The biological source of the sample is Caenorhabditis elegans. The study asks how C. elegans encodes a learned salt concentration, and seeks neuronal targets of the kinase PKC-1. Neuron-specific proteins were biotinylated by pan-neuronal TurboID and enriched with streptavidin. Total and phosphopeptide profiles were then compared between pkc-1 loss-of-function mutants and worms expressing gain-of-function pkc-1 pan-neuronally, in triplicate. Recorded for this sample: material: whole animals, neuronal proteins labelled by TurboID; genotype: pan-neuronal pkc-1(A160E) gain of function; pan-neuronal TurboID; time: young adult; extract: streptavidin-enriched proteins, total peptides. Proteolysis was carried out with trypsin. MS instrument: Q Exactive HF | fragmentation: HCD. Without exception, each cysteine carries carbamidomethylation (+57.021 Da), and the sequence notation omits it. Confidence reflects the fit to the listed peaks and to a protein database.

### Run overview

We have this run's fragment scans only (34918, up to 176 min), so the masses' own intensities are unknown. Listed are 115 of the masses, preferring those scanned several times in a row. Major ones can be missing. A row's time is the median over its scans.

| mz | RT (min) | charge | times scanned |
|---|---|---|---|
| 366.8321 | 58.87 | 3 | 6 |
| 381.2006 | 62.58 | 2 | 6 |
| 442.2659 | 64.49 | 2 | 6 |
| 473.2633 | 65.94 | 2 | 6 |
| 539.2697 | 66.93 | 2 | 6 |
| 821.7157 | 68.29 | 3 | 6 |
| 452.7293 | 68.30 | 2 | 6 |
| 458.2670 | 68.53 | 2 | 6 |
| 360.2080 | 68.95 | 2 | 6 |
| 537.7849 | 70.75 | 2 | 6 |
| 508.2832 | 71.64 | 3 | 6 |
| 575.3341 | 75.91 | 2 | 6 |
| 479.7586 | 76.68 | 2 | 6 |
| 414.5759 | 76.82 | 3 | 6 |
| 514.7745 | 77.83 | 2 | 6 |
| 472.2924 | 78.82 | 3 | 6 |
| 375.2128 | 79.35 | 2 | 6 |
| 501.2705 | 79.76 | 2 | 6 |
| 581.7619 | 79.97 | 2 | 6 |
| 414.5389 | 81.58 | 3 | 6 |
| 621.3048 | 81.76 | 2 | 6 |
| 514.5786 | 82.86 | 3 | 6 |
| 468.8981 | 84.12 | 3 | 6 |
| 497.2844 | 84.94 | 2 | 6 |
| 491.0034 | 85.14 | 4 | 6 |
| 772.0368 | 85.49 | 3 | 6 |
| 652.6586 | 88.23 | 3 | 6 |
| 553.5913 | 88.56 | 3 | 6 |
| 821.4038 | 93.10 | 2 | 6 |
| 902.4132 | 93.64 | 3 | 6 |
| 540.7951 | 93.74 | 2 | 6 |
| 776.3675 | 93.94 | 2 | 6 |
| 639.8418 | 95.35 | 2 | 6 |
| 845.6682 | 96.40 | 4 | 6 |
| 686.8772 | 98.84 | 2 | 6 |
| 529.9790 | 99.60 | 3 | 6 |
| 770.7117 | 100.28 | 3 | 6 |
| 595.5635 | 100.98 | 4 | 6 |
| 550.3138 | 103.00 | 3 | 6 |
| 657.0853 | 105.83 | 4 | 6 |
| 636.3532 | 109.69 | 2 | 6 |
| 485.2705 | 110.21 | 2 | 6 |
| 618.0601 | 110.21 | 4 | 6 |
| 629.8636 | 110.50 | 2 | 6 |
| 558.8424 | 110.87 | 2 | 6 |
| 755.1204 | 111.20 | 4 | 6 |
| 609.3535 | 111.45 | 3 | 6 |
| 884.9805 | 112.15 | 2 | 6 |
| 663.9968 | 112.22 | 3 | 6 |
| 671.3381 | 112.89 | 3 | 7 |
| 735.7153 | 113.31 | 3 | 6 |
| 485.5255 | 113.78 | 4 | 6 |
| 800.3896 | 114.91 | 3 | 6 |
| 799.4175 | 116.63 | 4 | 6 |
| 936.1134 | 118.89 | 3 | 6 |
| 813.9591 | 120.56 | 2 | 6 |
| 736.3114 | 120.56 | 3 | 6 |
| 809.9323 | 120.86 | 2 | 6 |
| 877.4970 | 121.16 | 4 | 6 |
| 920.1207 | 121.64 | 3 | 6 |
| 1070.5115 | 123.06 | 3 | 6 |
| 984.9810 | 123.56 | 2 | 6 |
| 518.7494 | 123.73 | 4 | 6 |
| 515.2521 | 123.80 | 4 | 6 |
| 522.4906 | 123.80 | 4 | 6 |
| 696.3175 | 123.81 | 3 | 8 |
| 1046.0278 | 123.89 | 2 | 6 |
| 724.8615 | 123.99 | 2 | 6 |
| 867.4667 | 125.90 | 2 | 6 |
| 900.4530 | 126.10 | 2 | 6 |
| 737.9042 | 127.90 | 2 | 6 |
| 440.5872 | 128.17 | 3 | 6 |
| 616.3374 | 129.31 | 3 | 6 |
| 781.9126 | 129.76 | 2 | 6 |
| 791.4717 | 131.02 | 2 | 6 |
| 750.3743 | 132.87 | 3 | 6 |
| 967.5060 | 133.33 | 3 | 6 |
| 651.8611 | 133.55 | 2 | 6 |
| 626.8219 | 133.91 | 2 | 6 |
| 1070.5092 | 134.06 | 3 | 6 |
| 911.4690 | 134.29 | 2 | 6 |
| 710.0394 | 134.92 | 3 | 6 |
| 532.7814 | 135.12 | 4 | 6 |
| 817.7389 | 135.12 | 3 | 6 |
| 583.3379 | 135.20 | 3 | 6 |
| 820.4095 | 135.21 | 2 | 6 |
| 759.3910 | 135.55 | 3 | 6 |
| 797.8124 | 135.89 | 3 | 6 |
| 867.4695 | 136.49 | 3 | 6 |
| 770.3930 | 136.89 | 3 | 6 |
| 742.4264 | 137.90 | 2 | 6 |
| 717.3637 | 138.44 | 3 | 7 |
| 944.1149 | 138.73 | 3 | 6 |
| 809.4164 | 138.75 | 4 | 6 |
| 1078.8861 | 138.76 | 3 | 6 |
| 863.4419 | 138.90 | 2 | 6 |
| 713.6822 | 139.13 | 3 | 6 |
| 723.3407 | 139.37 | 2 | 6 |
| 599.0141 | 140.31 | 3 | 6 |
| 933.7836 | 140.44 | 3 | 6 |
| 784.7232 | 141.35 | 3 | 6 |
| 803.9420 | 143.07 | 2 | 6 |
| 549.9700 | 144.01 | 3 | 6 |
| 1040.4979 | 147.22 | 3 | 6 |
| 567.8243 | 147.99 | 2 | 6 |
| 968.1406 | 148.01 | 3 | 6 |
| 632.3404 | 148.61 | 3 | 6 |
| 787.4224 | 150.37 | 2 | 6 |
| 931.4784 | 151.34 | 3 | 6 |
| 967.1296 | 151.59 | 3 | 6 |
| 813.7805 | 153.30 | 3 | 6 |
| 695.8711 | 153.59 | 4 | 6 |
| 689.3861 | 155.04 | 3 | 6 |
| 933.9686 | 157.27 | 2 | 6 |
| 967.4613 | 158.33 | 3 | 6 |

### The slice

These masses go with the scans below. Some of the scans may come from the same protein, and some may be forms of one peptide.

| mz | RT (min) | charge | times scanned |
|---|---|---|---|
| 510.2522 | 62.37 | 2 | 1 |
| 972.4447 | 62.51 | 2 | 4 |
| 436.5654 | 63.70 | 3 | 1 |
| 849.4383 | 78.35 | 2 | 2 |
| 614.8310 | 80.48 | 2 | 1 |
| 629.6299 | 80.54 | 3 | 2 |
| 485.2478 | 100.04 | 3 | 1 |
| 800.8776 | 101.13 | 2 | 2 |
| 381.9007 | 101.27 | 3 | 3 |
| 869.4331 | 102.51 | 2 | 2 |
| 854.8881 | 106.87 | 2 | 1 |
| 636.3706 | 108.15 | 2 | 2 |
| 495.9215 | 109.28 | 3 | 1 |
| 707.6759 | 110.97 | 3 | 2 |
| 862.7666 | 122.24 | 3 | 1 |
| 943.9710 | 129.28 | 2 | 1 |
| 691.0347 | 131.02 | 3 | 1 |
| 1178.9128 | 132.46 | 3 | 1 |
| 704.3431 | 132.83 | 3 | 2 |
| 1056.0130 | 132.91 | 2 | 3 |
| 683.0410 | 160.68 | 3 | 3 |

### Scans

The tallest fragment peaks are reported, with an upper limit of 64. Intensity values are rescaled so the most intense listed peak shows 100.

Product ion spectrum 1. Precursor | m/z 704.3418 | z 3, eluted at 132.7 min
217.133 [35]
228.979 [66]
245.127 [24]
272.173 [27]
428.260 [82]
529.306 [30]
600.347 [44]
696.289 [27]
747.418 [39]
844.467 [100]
Annotated peaks: y4 = 428.260, y5 +T = 529.306, y6 +A = 600.347, y7 +F = 747.418, y8 +P = 844.467, internal PF-CO = 217.133, internal PF = 245.127
Likeliest peptide: VGESVSDFFQGNPFATPVGR
Match probability: 90%
Protein: TOM1-like protein 2 (tmyb-1, Q95QX5)

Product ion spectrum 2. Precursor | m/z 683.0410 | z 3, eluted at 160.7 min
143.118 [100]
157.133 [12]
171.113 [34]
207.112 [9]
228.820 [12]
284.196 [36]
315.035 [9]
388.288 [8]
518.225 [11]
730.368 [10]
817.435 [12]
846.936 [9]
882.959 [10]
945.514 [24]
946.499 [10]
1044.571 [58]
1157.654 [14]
Annotated peaks: y3 +KLK = 388.288, y7 = 817.435, y8 +Q = 945.514, y9 +V = 1044.571, y10 +I = 1157.654, y15²⁺ = 846.936, b2 +GI = 171.113, b3 +L = 284.196, a2 = 143.118
Likeliest peptide: GILASFTEAIVQEANDKLK
Match probability: 90%
Protein: Aldehyde dehydrogenase domain-containing protein (alh-12, Q7Z1Q3)

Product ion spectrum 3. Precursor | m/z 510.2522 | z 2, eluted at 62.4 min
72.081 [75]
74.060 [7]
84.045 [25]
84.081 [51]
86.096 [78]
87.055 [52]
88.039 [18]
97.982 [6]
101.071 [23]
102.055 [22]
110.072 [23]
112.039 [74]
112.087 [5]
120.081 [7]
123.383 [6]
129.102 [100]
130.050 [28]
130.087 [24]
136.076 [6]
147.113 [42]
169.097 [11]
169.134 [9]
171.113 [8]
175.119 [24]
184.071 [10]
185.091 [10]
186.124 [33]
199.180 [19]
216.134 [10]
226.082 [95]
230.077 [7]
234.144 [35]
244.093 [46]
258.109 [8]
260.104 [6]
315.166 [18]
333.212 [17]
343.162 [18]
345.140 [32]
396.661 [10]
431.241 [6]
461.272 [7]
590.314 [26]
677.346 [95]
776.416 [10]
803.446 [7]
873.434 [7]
Annotated peaks: y1 +K = 147.113, y2 +S = 234.144, y3 +V = 333.212, y4 +Q = 461.272, y5 +E = 590.314, y6 +S = 677.346, y7 +V = 776.416, b1 +(ac)-S = 130.050, b2 +N = 244.093, b3 +V = 343.162, y1-H2O = 129.102, y1-NH3 = 130.087, y2-H2O = 216.134, y8-NH3 = 873.434, b2-H2O = 226.082, a1 = 102.055, a3 = 315.166, internal EQ = 258.109, internal SEQ = 345.140, imm(V) = 72.081, imm(E-H2O) = 84.045, imm(K-NH3) = 84.081, imm(N) = 87.055, imm(Q) = 101.071
Likeliest peptide: (ac)-SNVSEQVSK
Match probability: 99%
Protein: TOM1-like protein 2 (tmyb-1, Q95QX5)

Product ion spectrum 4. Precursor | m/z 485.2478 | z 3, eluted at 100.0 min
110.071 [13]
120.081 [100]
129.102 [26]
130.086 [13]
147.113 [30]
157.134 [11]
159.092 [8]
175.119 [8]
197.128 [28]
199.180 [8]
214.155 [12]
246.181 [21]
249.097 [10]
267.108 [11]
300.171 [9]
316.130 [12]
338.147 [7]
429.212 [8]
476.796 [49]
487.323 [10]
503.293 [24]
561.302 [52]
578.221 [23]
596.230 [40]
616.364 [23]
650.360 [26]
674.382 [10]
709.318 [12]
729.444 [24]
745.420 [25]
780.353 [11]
Annotated peaks: y1 +K = 147.113, y2 +V = 246.181, y4 +WE = 561.302, y5 +I = 674.382, y6 +A = 745.420, b2 +EH = 267.108, b3 +A = 338.147, b5 +EE = 596.230, b6 +I = 709.318, b7 +A = 780.353, y1-H2O = 129.102, y1-NH3 = 130.086, b2-H2O = 249.097, b5-H2O = 578.221, internal IW = 300.171, internal WE = 316.130, internal IWE = 429.212, imm(H) = 110.071, imm(W) = 159.092
Likeliest peptide: EHAEEIAIWEVK
Match probability: 99%
Protein: Aldehyde dehydrogenase domain-containing protein (alh-12, Q7Z1Q3)

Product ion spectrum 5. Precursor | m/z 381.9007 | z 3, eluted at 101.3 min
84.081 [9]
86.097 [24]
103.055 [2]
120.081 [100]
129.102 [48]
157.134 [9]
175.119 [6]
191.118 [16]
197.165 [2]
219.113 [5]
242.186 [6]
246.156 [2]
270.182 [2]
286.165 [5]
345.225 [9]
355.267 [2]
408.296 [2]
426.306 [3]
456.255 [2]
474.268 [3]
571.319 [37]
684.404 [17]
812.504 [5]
Annotated peaks: y1 +R = 175.119, y2 +A = 246.156, y3 +V = 345.225, y4 +E = 474.268, y5 +P = 571.319, y5²⁺ = 286.165, y6 +L = 684.404, y7 +K = 812.504, b2 +FA = 219.113, y4-H2O = 456.255, a2 = 191.118, internal IK = 242.186, internal AIKL = 426.306, imm(K-NH3) = 84.081, imm(L/I) = 86.097, imm(F) = 120.081
Likeliest peptide: FAIKLPEVAR
Match probability: 99%
Protein: Eukaryotic translation initiation factor 2 subunit 2 (eif-2beta, Q21230)

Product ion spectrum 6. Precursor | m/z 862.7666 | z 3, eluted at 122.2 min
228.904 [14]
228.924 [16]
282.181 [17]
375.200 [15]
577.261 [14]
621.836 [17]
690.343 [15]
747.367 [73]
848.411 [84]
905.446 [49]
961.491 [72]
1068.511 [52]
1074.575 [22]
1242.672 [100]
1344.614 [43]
Annotated peaks: y3 +EAR = 375.200, y5 +SD = 577.261, y6 +L = 690.343, y7 +G = 747.367, y8 +T = 848.411, y9 +I = 961.491, y10 +I = 1074.575, y12 +PA = 1242.672, y12²⁺ = 621.836, b10 = 905.446, b11 +Y = 1068.511, b13 +FE = 1344.614, internal PAI = 282.181
Likeliest peptide: VHPTGVEGGAYFEPAIITGLSDEAR
Match probability: 90%
Protein: Aldehyde dehydrogenase domain-containing protein (alh-12, Q7Z1Q3)

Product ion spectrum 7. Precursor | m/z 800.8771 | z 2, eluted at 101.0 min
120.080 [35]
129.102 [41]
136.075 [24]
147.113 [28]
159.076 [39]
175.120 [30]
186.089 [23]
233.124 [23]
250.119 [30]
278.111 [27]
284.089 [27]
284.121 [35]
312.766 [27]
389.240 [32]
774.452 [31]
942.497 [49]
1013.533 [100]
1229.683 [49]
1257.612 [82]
Annotated peaks: y1 +K = 147.113, y3 +LE = 389.240, y8 = 942.497, y9 +A = 1013.533, y11 +DE = 1257.612, b2 +AS = 159.076, y1-H2O = 129.102, internal GQ = 186.089, imm(F) = 120.080, imm(Y) = 136.075
Likeliest peptide: ASGQDEATYAAFLEK
Match probability: 90%
Protein: DeHydrogenases, Short chain (CELE_Y47G6A.21, Q9BL81)

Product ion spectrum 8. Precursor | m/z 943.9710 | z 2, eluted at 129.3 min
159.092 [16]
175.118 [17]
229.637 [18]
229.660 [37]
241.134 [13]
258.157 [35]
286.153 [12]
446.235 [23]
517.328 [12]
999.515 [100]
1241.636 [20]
Annotated peaks: y1 +R = 175.118, y4 +GVD = 446.235, y9 = 999.515, y11 +EL = 1241.636, b2 +WV = 286.153, a2 = 258.157, imm(W) = 159.092
Likeliest peptide: WVCSIELPVEIDGVDR
Match probability: 90%
Protein: Uncharacterized protein ZK632.2 (ZK632.2, P34648)

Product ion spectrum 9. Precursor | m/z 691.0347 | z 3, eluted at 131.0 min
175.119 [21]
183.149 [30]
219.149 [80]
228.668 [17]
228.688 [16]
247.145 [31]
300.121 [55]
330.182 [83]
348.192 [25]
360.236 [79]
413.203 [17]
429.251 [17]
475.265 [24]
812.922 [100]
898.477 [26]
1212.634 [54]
Annotated peaks: y1 +R = 175.119, y3 +GK = 360.236, y4 +N(deam) = 475.265, y7 +YFL = 898.477, y11 = 1212.634, y15²⁺ = 812.922, b2 +VF = 247.145, b3 +T = 348.192, b3-H2O = 330.182, b4-H2O = 429.251, a2 = 219.149, internal PSD = 300.121, internal PSDL = 413.203
Likeliest peptide: VFTVPSDLSGGLYFLN(deam)GKR
Match probability: 90%
Protein: Aldehyde dehydrogenase domain-containing protein (alh-12, Q7Z1Q3)

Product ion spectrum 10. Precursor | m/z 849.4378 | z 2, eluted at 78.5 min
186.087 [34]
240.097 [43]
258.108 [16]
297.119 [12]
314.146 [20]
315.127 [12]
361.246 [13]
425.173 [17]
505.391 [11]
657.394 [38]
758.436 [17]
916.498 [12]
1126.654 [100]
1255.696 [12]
Annotated peaks: y3 +LTK = 361.246, y6 +PAQ = 657.394, y7 +T = 758.436, y9 +SA = 916.498, y11 +PI = 1126.654, y12 +E = 1255.696, b2 +EQ = 258.108, b3 +G = 315.127, b2-H2O = 240.097, b3-H2O = 297.119, b4-H2O = 425.173, internal QG = 186.087, internal QGQ = 314.146
Likeliest peptide: EQGQEPISATPAQLTK
Match probability: 99%
Protein: TOM1-like protein 2 (tmyb-1, Q95QX5)

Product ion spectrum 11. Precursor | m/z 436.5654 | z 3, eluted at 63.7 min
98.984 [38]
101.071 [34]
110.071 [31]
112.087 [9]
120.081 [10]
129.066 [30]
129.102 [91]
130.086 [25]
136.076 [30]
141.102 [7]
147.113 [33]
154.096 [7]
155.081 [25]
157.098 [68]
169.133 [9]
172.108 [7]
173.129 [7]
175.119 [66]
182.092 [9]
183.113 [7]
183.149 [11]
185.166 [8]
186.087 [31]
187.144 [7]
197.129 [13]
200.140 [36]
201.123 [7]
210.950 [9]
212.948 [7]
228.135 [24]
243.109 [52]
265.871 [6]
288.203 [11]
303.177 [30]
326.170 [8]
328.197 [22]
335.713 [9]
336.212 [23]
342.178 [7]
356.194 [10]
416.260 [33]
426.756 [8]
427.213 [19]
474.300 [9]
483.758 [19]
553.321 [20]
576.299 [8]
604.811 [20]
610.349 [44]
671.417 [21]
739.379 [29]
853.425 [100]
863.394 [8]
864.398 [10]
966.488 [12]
Annotated peaks: y1 +R = 175.119, y2 +Q = 303.177, y3 +L = 416.260, y4 +H = 553.321, y5 +G = 610.349, y6 +E = 739.379, y7 +N = 853.425, y7²⁺ = 427.213, y8²⁺ +I = 483.758, y10²⁺ +AN = 576.299, y11²⁺ +G = 604.811, b2 +VG = 157.098, b3 +A = 228.135, b4 +N = 342.178, a2 = 129.102, a3 = 200.140, internal GA = 129.066, internal AN = 186.087, internal GAN = 243.109, internal GANI = 356.194, imm(Q) = 101.071, imm(H) = 110.071, imm(R-NH3) = 112.087
Likeliest peptide: VGANINEGHLQR
Match probability: 99%
Protein: Aldehyde dehydrogenase domain-containing protein (alh-12, Q7Z1Q3)

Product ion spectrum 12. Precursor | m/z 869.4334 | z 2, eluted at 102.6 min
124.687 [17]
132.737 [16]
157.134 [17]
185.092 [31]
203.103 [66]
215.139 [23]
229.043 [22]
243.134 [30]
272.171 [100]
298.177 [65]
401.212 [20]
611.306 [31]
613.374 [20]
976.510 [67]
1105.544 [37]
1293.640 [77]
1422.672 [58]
Annotated peaks: y2 +PR = 272.171, y3 +E = 401.212, y5 +VI = 613.374, y8 +TFD = 976.510, y9 +E = 1105.544, y11 +ST = 1293.640, y12 +E = 1422.672, b2 +TT = 203.103, b2-H2O = 185.092, b3-H2O = 298.177, internal TI = 215.139, internal IE = 243.134
Likeliest peptide: TTIESTETFDVIEPR
Match probability: 99%
Protein: Aldehyde dehydrogenase domain-containing protein (alh-12, Q7Z1Q3)

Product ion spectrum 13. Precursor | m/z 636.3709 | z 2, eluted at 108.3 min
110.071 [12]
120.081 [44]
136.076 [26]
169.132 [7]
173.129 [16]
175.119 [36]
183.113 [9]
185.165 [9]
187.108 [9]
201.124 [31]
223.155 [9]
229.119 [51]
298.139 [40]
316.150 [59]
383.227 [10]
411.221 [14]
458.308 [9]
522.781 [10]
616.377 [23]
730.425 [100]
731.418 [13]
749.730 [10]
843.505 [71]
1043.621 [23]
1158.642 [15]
Annotated peaks: y1 +R = 175.119, y4 +GIL = 458.308, y6 +SA = 616.377, y7 +N = 730.425, y8 +I = 843.505, y10 +SL = 1043.621, y11 +D = 1158.642, b2 +ID = 229.119, b3 +S = 316.150, b3-H2O = 298.139, b4-H2O = 411.221, a2 = 201.124
Likeliest peptide: IDSLINSAGILR
Match probability: 99%
Protein: DeHydrogenases, Short chain (CELE_Y47G6A.21, Q9BL81)

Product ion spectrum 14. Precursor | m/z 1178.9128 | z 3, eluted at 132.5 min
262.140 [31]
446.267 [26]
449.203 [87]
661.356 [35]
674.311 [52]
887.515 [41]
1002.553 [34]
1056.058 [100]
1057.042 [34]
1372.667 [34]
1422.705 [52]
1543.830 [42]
Annotated peaks: y2 +DK = 262.140, y4 +AI = 446.267, y6 +NT = 661.356, y8 +LL = 887.515, y9 +D = 1002.553, y14 = 1543.830, y19²⁺ = 1056.058, y26²⁺ = 1372.667, b4 = 449.203, b7-H2O = 674.311
Likeliest peptide: YGLDATAVGDEGGFAPNIQDNKEGLDLLNTAIDK
Match probability: 90%
Protein: Enolase (enol-1, Q27527)

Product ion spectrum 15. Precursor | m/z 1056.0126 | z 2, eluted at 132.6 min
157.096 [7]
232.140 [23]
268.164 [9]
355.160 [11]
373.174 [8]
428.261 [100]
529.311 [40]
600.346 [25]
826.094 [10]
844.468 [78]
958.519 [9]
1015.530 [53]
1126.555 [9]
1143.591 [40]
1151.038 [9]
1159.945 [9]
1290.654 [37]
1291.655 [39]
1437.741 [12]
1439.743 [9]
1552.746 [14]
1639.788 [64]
Same neutral mass as scan 1, at another charge and at about the same time. Shared peaks include scan 1's y4, y5, y6 and y8.
Annotated peaks: y2 +GR = 232.140, y4 +PV = 428.261, y5 +T = 529.311, y6 +A = 600.346, y8 +PF = 844.468, y9 +N = 958.519, y10 +G = 1015.530, y11 +Q = 1143.591, y12 +F = 1290.654, y13 +F = 1437.741, y14 +D = 1552.746, y15 +S = 1639.788, b2 +VG = 157.096, b4 +ES = 373.174, y11-NH3 = 1126.555, b4-H2O = 355.160, y12 13C = 1291.655
Likeliest peptide: VGESVSDFFQGNPFATPVGR
Match probability: 99%
Protein: TOM1-like protein 2 (tmyb-1, Q95QX5)

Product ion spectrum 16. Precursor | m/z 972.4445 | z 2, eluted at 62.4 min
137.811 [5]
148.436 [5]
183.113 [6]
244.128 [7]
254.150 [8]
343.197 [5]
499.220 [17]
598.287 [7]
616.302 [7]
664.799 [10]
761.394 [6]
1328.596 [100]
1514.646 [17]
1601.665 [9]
Annotated peaks: y13 = 1328.596, y13²⁺ = 664.799, y15 +GE = 1514.646, y16 +S = 1601.665, b4 = 343.197, b7 +SGE = 616.302, b2-H2O = 183.113, b3-H2O = 254.150, b7-H2O = 598.287, internal TAA = 244.128
Likeliest peptide: VTAASGEPSSSASTSQDAYK
Match probability: 60%
Protein: TOM1-like protein 2 (tmyb-1, Q95QX5), if the peptide is right

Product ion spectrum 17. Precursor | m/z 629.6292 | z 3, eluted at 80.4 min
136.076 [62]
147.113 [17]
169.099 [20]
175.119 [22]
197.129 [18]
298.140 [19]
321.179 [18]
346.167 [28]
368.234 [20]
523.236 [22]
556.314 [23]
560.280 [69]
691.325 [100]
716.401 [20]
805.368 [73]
Annotated peaks: y1 +K = 147.113, y3 +SS = 321.179, y5 +SD = 523.236, y7 +PA = 691.325, y7²⁺ = 346.167, y8 +N = 805.368, internal PA = 169.099, imm(Y) = 136.076
Likeliest peptide: DGKYDLDFKNPASDSSK
Match probability: 90%
Protein: Enolase (enol-1, Q27527)

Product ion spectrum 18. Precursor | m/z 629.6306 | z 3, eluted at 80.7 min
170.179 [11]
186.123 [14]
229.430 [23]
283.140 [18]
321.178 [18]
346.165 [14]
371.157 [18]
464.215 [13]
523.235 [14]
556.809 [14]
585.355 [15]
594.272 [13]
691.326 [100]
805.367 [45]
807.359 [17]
The same precursor as scan 17 and at about the same time. The peaks in common include scan 17's y3, y5, y7, y7²⁺ and y8.
Annotated peaks: y3 +SSK = 321.178, y5 +SD = 523.235, y6 +A = 594.272, y7 +P = 691.326, y7²⁺ = 346.165, y8 +N = 805.367, b4 = 464.215, b7 +DLD = 807.359, b3-H2O = 283.140, internal GK = 186.123, internal PASD = 371.157
Likeliest peptide: DGKYDLDFKNPASDSSK
Match probability: 90%
Protein: Enolase (enol-1, Q27527)

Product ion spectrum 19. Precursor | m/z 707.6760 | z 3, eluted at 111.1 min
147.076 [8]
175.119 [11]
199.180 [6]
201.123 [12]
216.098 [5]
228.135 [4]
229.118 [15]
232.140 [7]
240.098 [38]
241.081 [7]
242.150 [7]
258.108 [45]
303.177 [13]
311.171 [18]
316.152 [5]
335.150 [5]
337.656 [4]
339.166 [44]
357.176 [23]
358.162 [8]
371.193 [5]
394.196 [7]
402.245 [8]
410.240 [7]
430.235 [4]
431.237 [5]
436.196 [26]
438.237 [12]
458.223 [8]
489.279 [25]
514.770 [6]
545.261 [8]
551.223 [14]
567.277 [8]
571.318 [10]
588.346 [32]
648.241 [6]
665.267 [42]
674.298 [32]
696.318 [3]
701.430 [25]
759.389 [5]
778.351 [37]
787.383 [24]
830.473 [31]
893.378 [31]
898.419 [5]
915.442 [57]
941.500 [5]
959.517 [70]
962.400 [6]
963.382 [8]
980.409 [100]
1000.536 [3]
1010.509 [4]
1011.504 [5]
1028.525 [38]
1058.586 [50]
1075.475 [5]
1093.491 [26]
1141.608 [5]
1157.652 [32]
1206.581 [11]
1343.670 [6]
Annotated peaks: y1 +R = 175.119, y2 +C = 335.150, y3 +T = 436.196, y4 +D = 551.223, y5 +N = 665.267, y6 +L = 778.351, y7 +D = 893.378, y8 +S = 980.409, y9 +L = 1093.491, y10 +L = 1206.581, b4 = 430.235, b5 +D = 545.261, b6 +E = 674.298, b6²⁺ = 337.656, b7 +L = 787.383, b7²⁺ = 394.196, b8 +Q = 915.442, b8²⁺ = 458.223, b9 +L = 1028.525, b9²⁺ = 514.770, b10 +L = 1141.608, b12 +SD = 1343.670, y5-NH3 = 648.241, y8-H2O = 962.400, y8-NH3 = 963.382, y9-H2O = 1075.475, b8-NH3 = 898.419, b9-H2O = 1010.509, b9-NH3 = 1011.504, a7 = 759.389, a9 = 1000.536, internal LS = 201.123, internal LN = 228.135, internal DL = 229.118, internal LQ = 242.150, internal LSD = 316.152, internal DEL = 358.162, internal ELQ = 371.193
Likeliest peptide: KETADELQLLSDLNDTCR
Match probability: 99%
Protein: TOM1-like protein 2 (tmyb-1, Q95QX5)

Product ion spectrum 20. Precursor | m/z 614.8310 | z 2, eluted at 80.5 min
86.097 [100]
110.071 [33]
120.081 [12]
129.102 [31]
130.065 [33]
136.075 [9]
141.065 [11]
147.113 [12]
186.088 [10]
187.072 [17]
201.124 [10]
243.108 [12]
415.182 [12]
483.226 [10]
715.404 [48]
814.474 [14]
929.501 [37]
Annotated peaks: y1 +K = 147.113, y6 = 715.404, y7 +V = 814.474, y8 +D = 929.501, b2 +AD = 187.072, b4 +LD = 415.182, y1-H2O = 129.102, internal NQ = 243.108, imm(L/I) = 86.097
Likeliest peptide: ADLDVVNQNIK
Match probability: 99%
Protein: TOM1-like protein 2 (tmyb-1, Q95QX5)

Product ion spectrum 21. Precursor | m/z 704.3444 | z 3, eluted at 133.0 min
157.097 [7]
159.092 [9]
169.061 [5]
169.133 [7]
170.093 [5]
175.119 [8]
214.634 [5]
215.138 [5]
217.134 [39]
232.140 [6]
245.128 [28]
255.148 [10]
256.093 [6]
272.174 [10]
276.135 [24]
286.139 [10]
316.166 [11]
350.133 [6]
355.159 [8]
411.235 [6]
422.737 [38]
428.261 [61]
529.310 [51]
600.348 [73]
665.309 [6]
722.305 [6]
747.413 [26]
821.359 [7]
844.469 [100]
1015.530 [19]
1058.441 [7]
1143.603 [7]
The same neutral mass as scan 15, at another charge and at about the same time. Recurring here: scan 15's b2, y2, y4, y5, y6, y8 and y10.
Annotated peaks: y1 +R = 175.119, y2 +G = 232.140, y4 +PV = 428.261, y4²⁺ = 214.634, y5 +T = 529.310, y6 +A = 600.348, y7 +F = 747.413, y8 +P = 844.469, y8²⁺ = 422.737, y10 +GN = 1015.530, b2 +VG = 157.097, b3 +E = 286.139, b8 = 821.359, y4-NH3 = 411.235, b4-H2O = 355.159, internal PF-CO = 217.134, internal PF = 245.128, internal FQ = 276.135, internal PFA = 316.166, internal SDF = 350.133
Likeliest peptide: VGESVSDFFQGNPFATPVGR
Match probability: 99%
Protein: TOM1-like protein 2 (tmyb-1, Q95QX5)

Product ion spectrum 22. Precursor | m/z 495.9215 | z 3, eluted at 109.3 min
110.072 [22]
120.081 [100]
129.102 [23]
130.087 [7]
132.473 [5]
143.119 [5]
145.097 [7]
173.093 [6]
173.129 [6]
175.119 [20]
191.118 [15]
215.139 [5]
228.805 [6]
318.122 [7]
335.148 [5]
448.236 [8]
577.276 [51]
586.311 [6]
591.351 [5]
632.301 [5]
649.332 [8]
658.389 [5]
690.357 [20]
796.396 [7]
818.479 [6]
Annotated peaks: y1 +R = 175.119, y2 +C = 335.148, y3 +I = 448.236, y4 +E = 577.276, y5 +L = 690.357, b6 = 649.332, b7 +F = 796.396, y2-NH3 = 318.122, b6-NH3 = 632.301, internal TA-CO = 145.097, internal TA = 173.093, imm(F) = 120.081
Likeliest peptide: KTAFSNFLEICR
Match probability: 99%
Protein: Eukaryotic translation initiation factor 2 subunit 2 (eif-2beta, Q21230)

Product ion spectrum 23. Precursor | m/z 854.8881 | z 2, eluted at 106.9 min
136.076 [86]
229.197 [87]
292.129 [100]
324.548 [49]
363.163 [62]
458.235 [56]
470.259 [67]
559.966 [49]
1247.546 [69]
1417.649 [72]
Annotated peaks: y4 = 458.235, y10 = 1247.546, y12 +AV = 1417.649, b2 +YQ = 292.129, b3 +A = 363.163, imm(Y) = 136.076
Likeliest peptide: YQAVVDEWMEPADR
Match probability: 90%
Protein: DIOX_N domain-containing protein (lin-40, O61907)

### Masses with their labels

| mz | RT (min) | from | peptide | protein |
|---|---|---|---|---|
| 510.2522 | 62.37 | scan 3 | (ac)-SNVSEQVSK | tmyb-1 |
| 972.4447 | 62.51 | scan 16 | VTAASGEPSSSASTSQDAYK (uncertain) | tmyb-1, if the peptide is right |
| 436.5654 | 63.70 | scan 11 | VGANINEGHLQR | alh-12 |
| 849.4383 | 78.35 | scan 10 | EQGQEPISATPAQLTK | tmyb-1 |
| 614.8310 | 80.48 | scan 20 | ADLDVVNQNIK | tmyb-1 |
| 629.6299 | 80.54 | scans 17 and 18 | DGKYDLDFKNPASDSSK | enol-1 |
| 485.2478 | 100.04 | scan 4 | EHAEEIAIWEVK | alh-12 |
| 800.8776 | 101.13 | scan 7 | ASGQDEATYAAFLEK | DeHydrogenases, Short chain (Q9BL81) |
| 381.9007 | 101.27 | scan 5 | FAIKLPEVAR | eif-2beta |
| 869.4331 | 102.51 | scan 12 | TTIESTETFDVIEPR | alh-12 |
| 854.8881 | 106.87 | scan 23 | YQAVVDEWMEPADR | lin-40 |
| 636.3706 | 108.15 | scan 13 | IDSLINSAGILR | DeHydrogenases, Short chain (Q9BL81) |
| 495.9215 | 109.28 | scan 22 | KTAFSNFLEICR | eif-2beta |
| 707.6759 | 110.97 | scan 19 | KETADELQLLSDLNDTCR | tmyb-1 |
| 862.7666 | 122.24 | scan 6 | VHPTGVEGGAYFEPAIITGLSDEAR | alh-12 |
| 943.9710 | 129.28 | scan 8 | WVCSIELPVEIDGVDR | ZK632.2 |
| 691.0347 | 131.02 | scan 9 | VFTVPSDLSGGLYFLN(deam)GKR | alh-12 |
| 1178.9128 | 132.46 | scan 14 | YGLDATAVGDEGGFAPNIQDNKEGLDLLNTAIDK | enol-1 |
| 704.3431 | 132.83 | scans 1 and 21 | VGESVSDFFQGNPFATPVGR | tmyb-1 |
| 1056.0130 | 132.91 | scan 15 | VGESVSDFFQGNPFATPVGR | tmyb-1 |
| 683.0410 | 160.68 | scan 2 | GILASFTEAIVQEANDKLK | alh-12 |

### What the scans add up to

- Scans 1, 3, 10, 15, 19, 20 and 21: 5 peptides of TOM1-like protein 2 (tmyb-1, Q95QX5). These scans cover residues 2-10, 22-41, 238-253, 256-266 and 279-296 of its 437 residues. Scan 16 may belong here too.
- Scans 2, 4, 6, 9, 11 and 12: 6 peptides of Aldehyde dehydrogenase domain-containing protein (alh-12, Q7Z1Q3). These scans cover residues 2-35, 86-97, 304-322, 333-344 and 366-390 of its 499 residues.
- Scans 5 and 22: 2 peptides of Eukaryotic translation initiation factor 2 subunit 2 (eif-2beta, Q21230). These scans cover residues 114-123 and 128-139 of its 250 residues.
- Scans 7 and 13: 2 peptides of DeHydrogenases, Short chain (CELE_Y47G6A.21, Q9BL81). These scans cover residues 83-94 and 193-207 of its 255 residues.
- Scans 14, 17 and 18: 2 peptides of Enolase (enol-1, Q27527). These scans cover residues 200-233 and 254-270 of its 434 residues.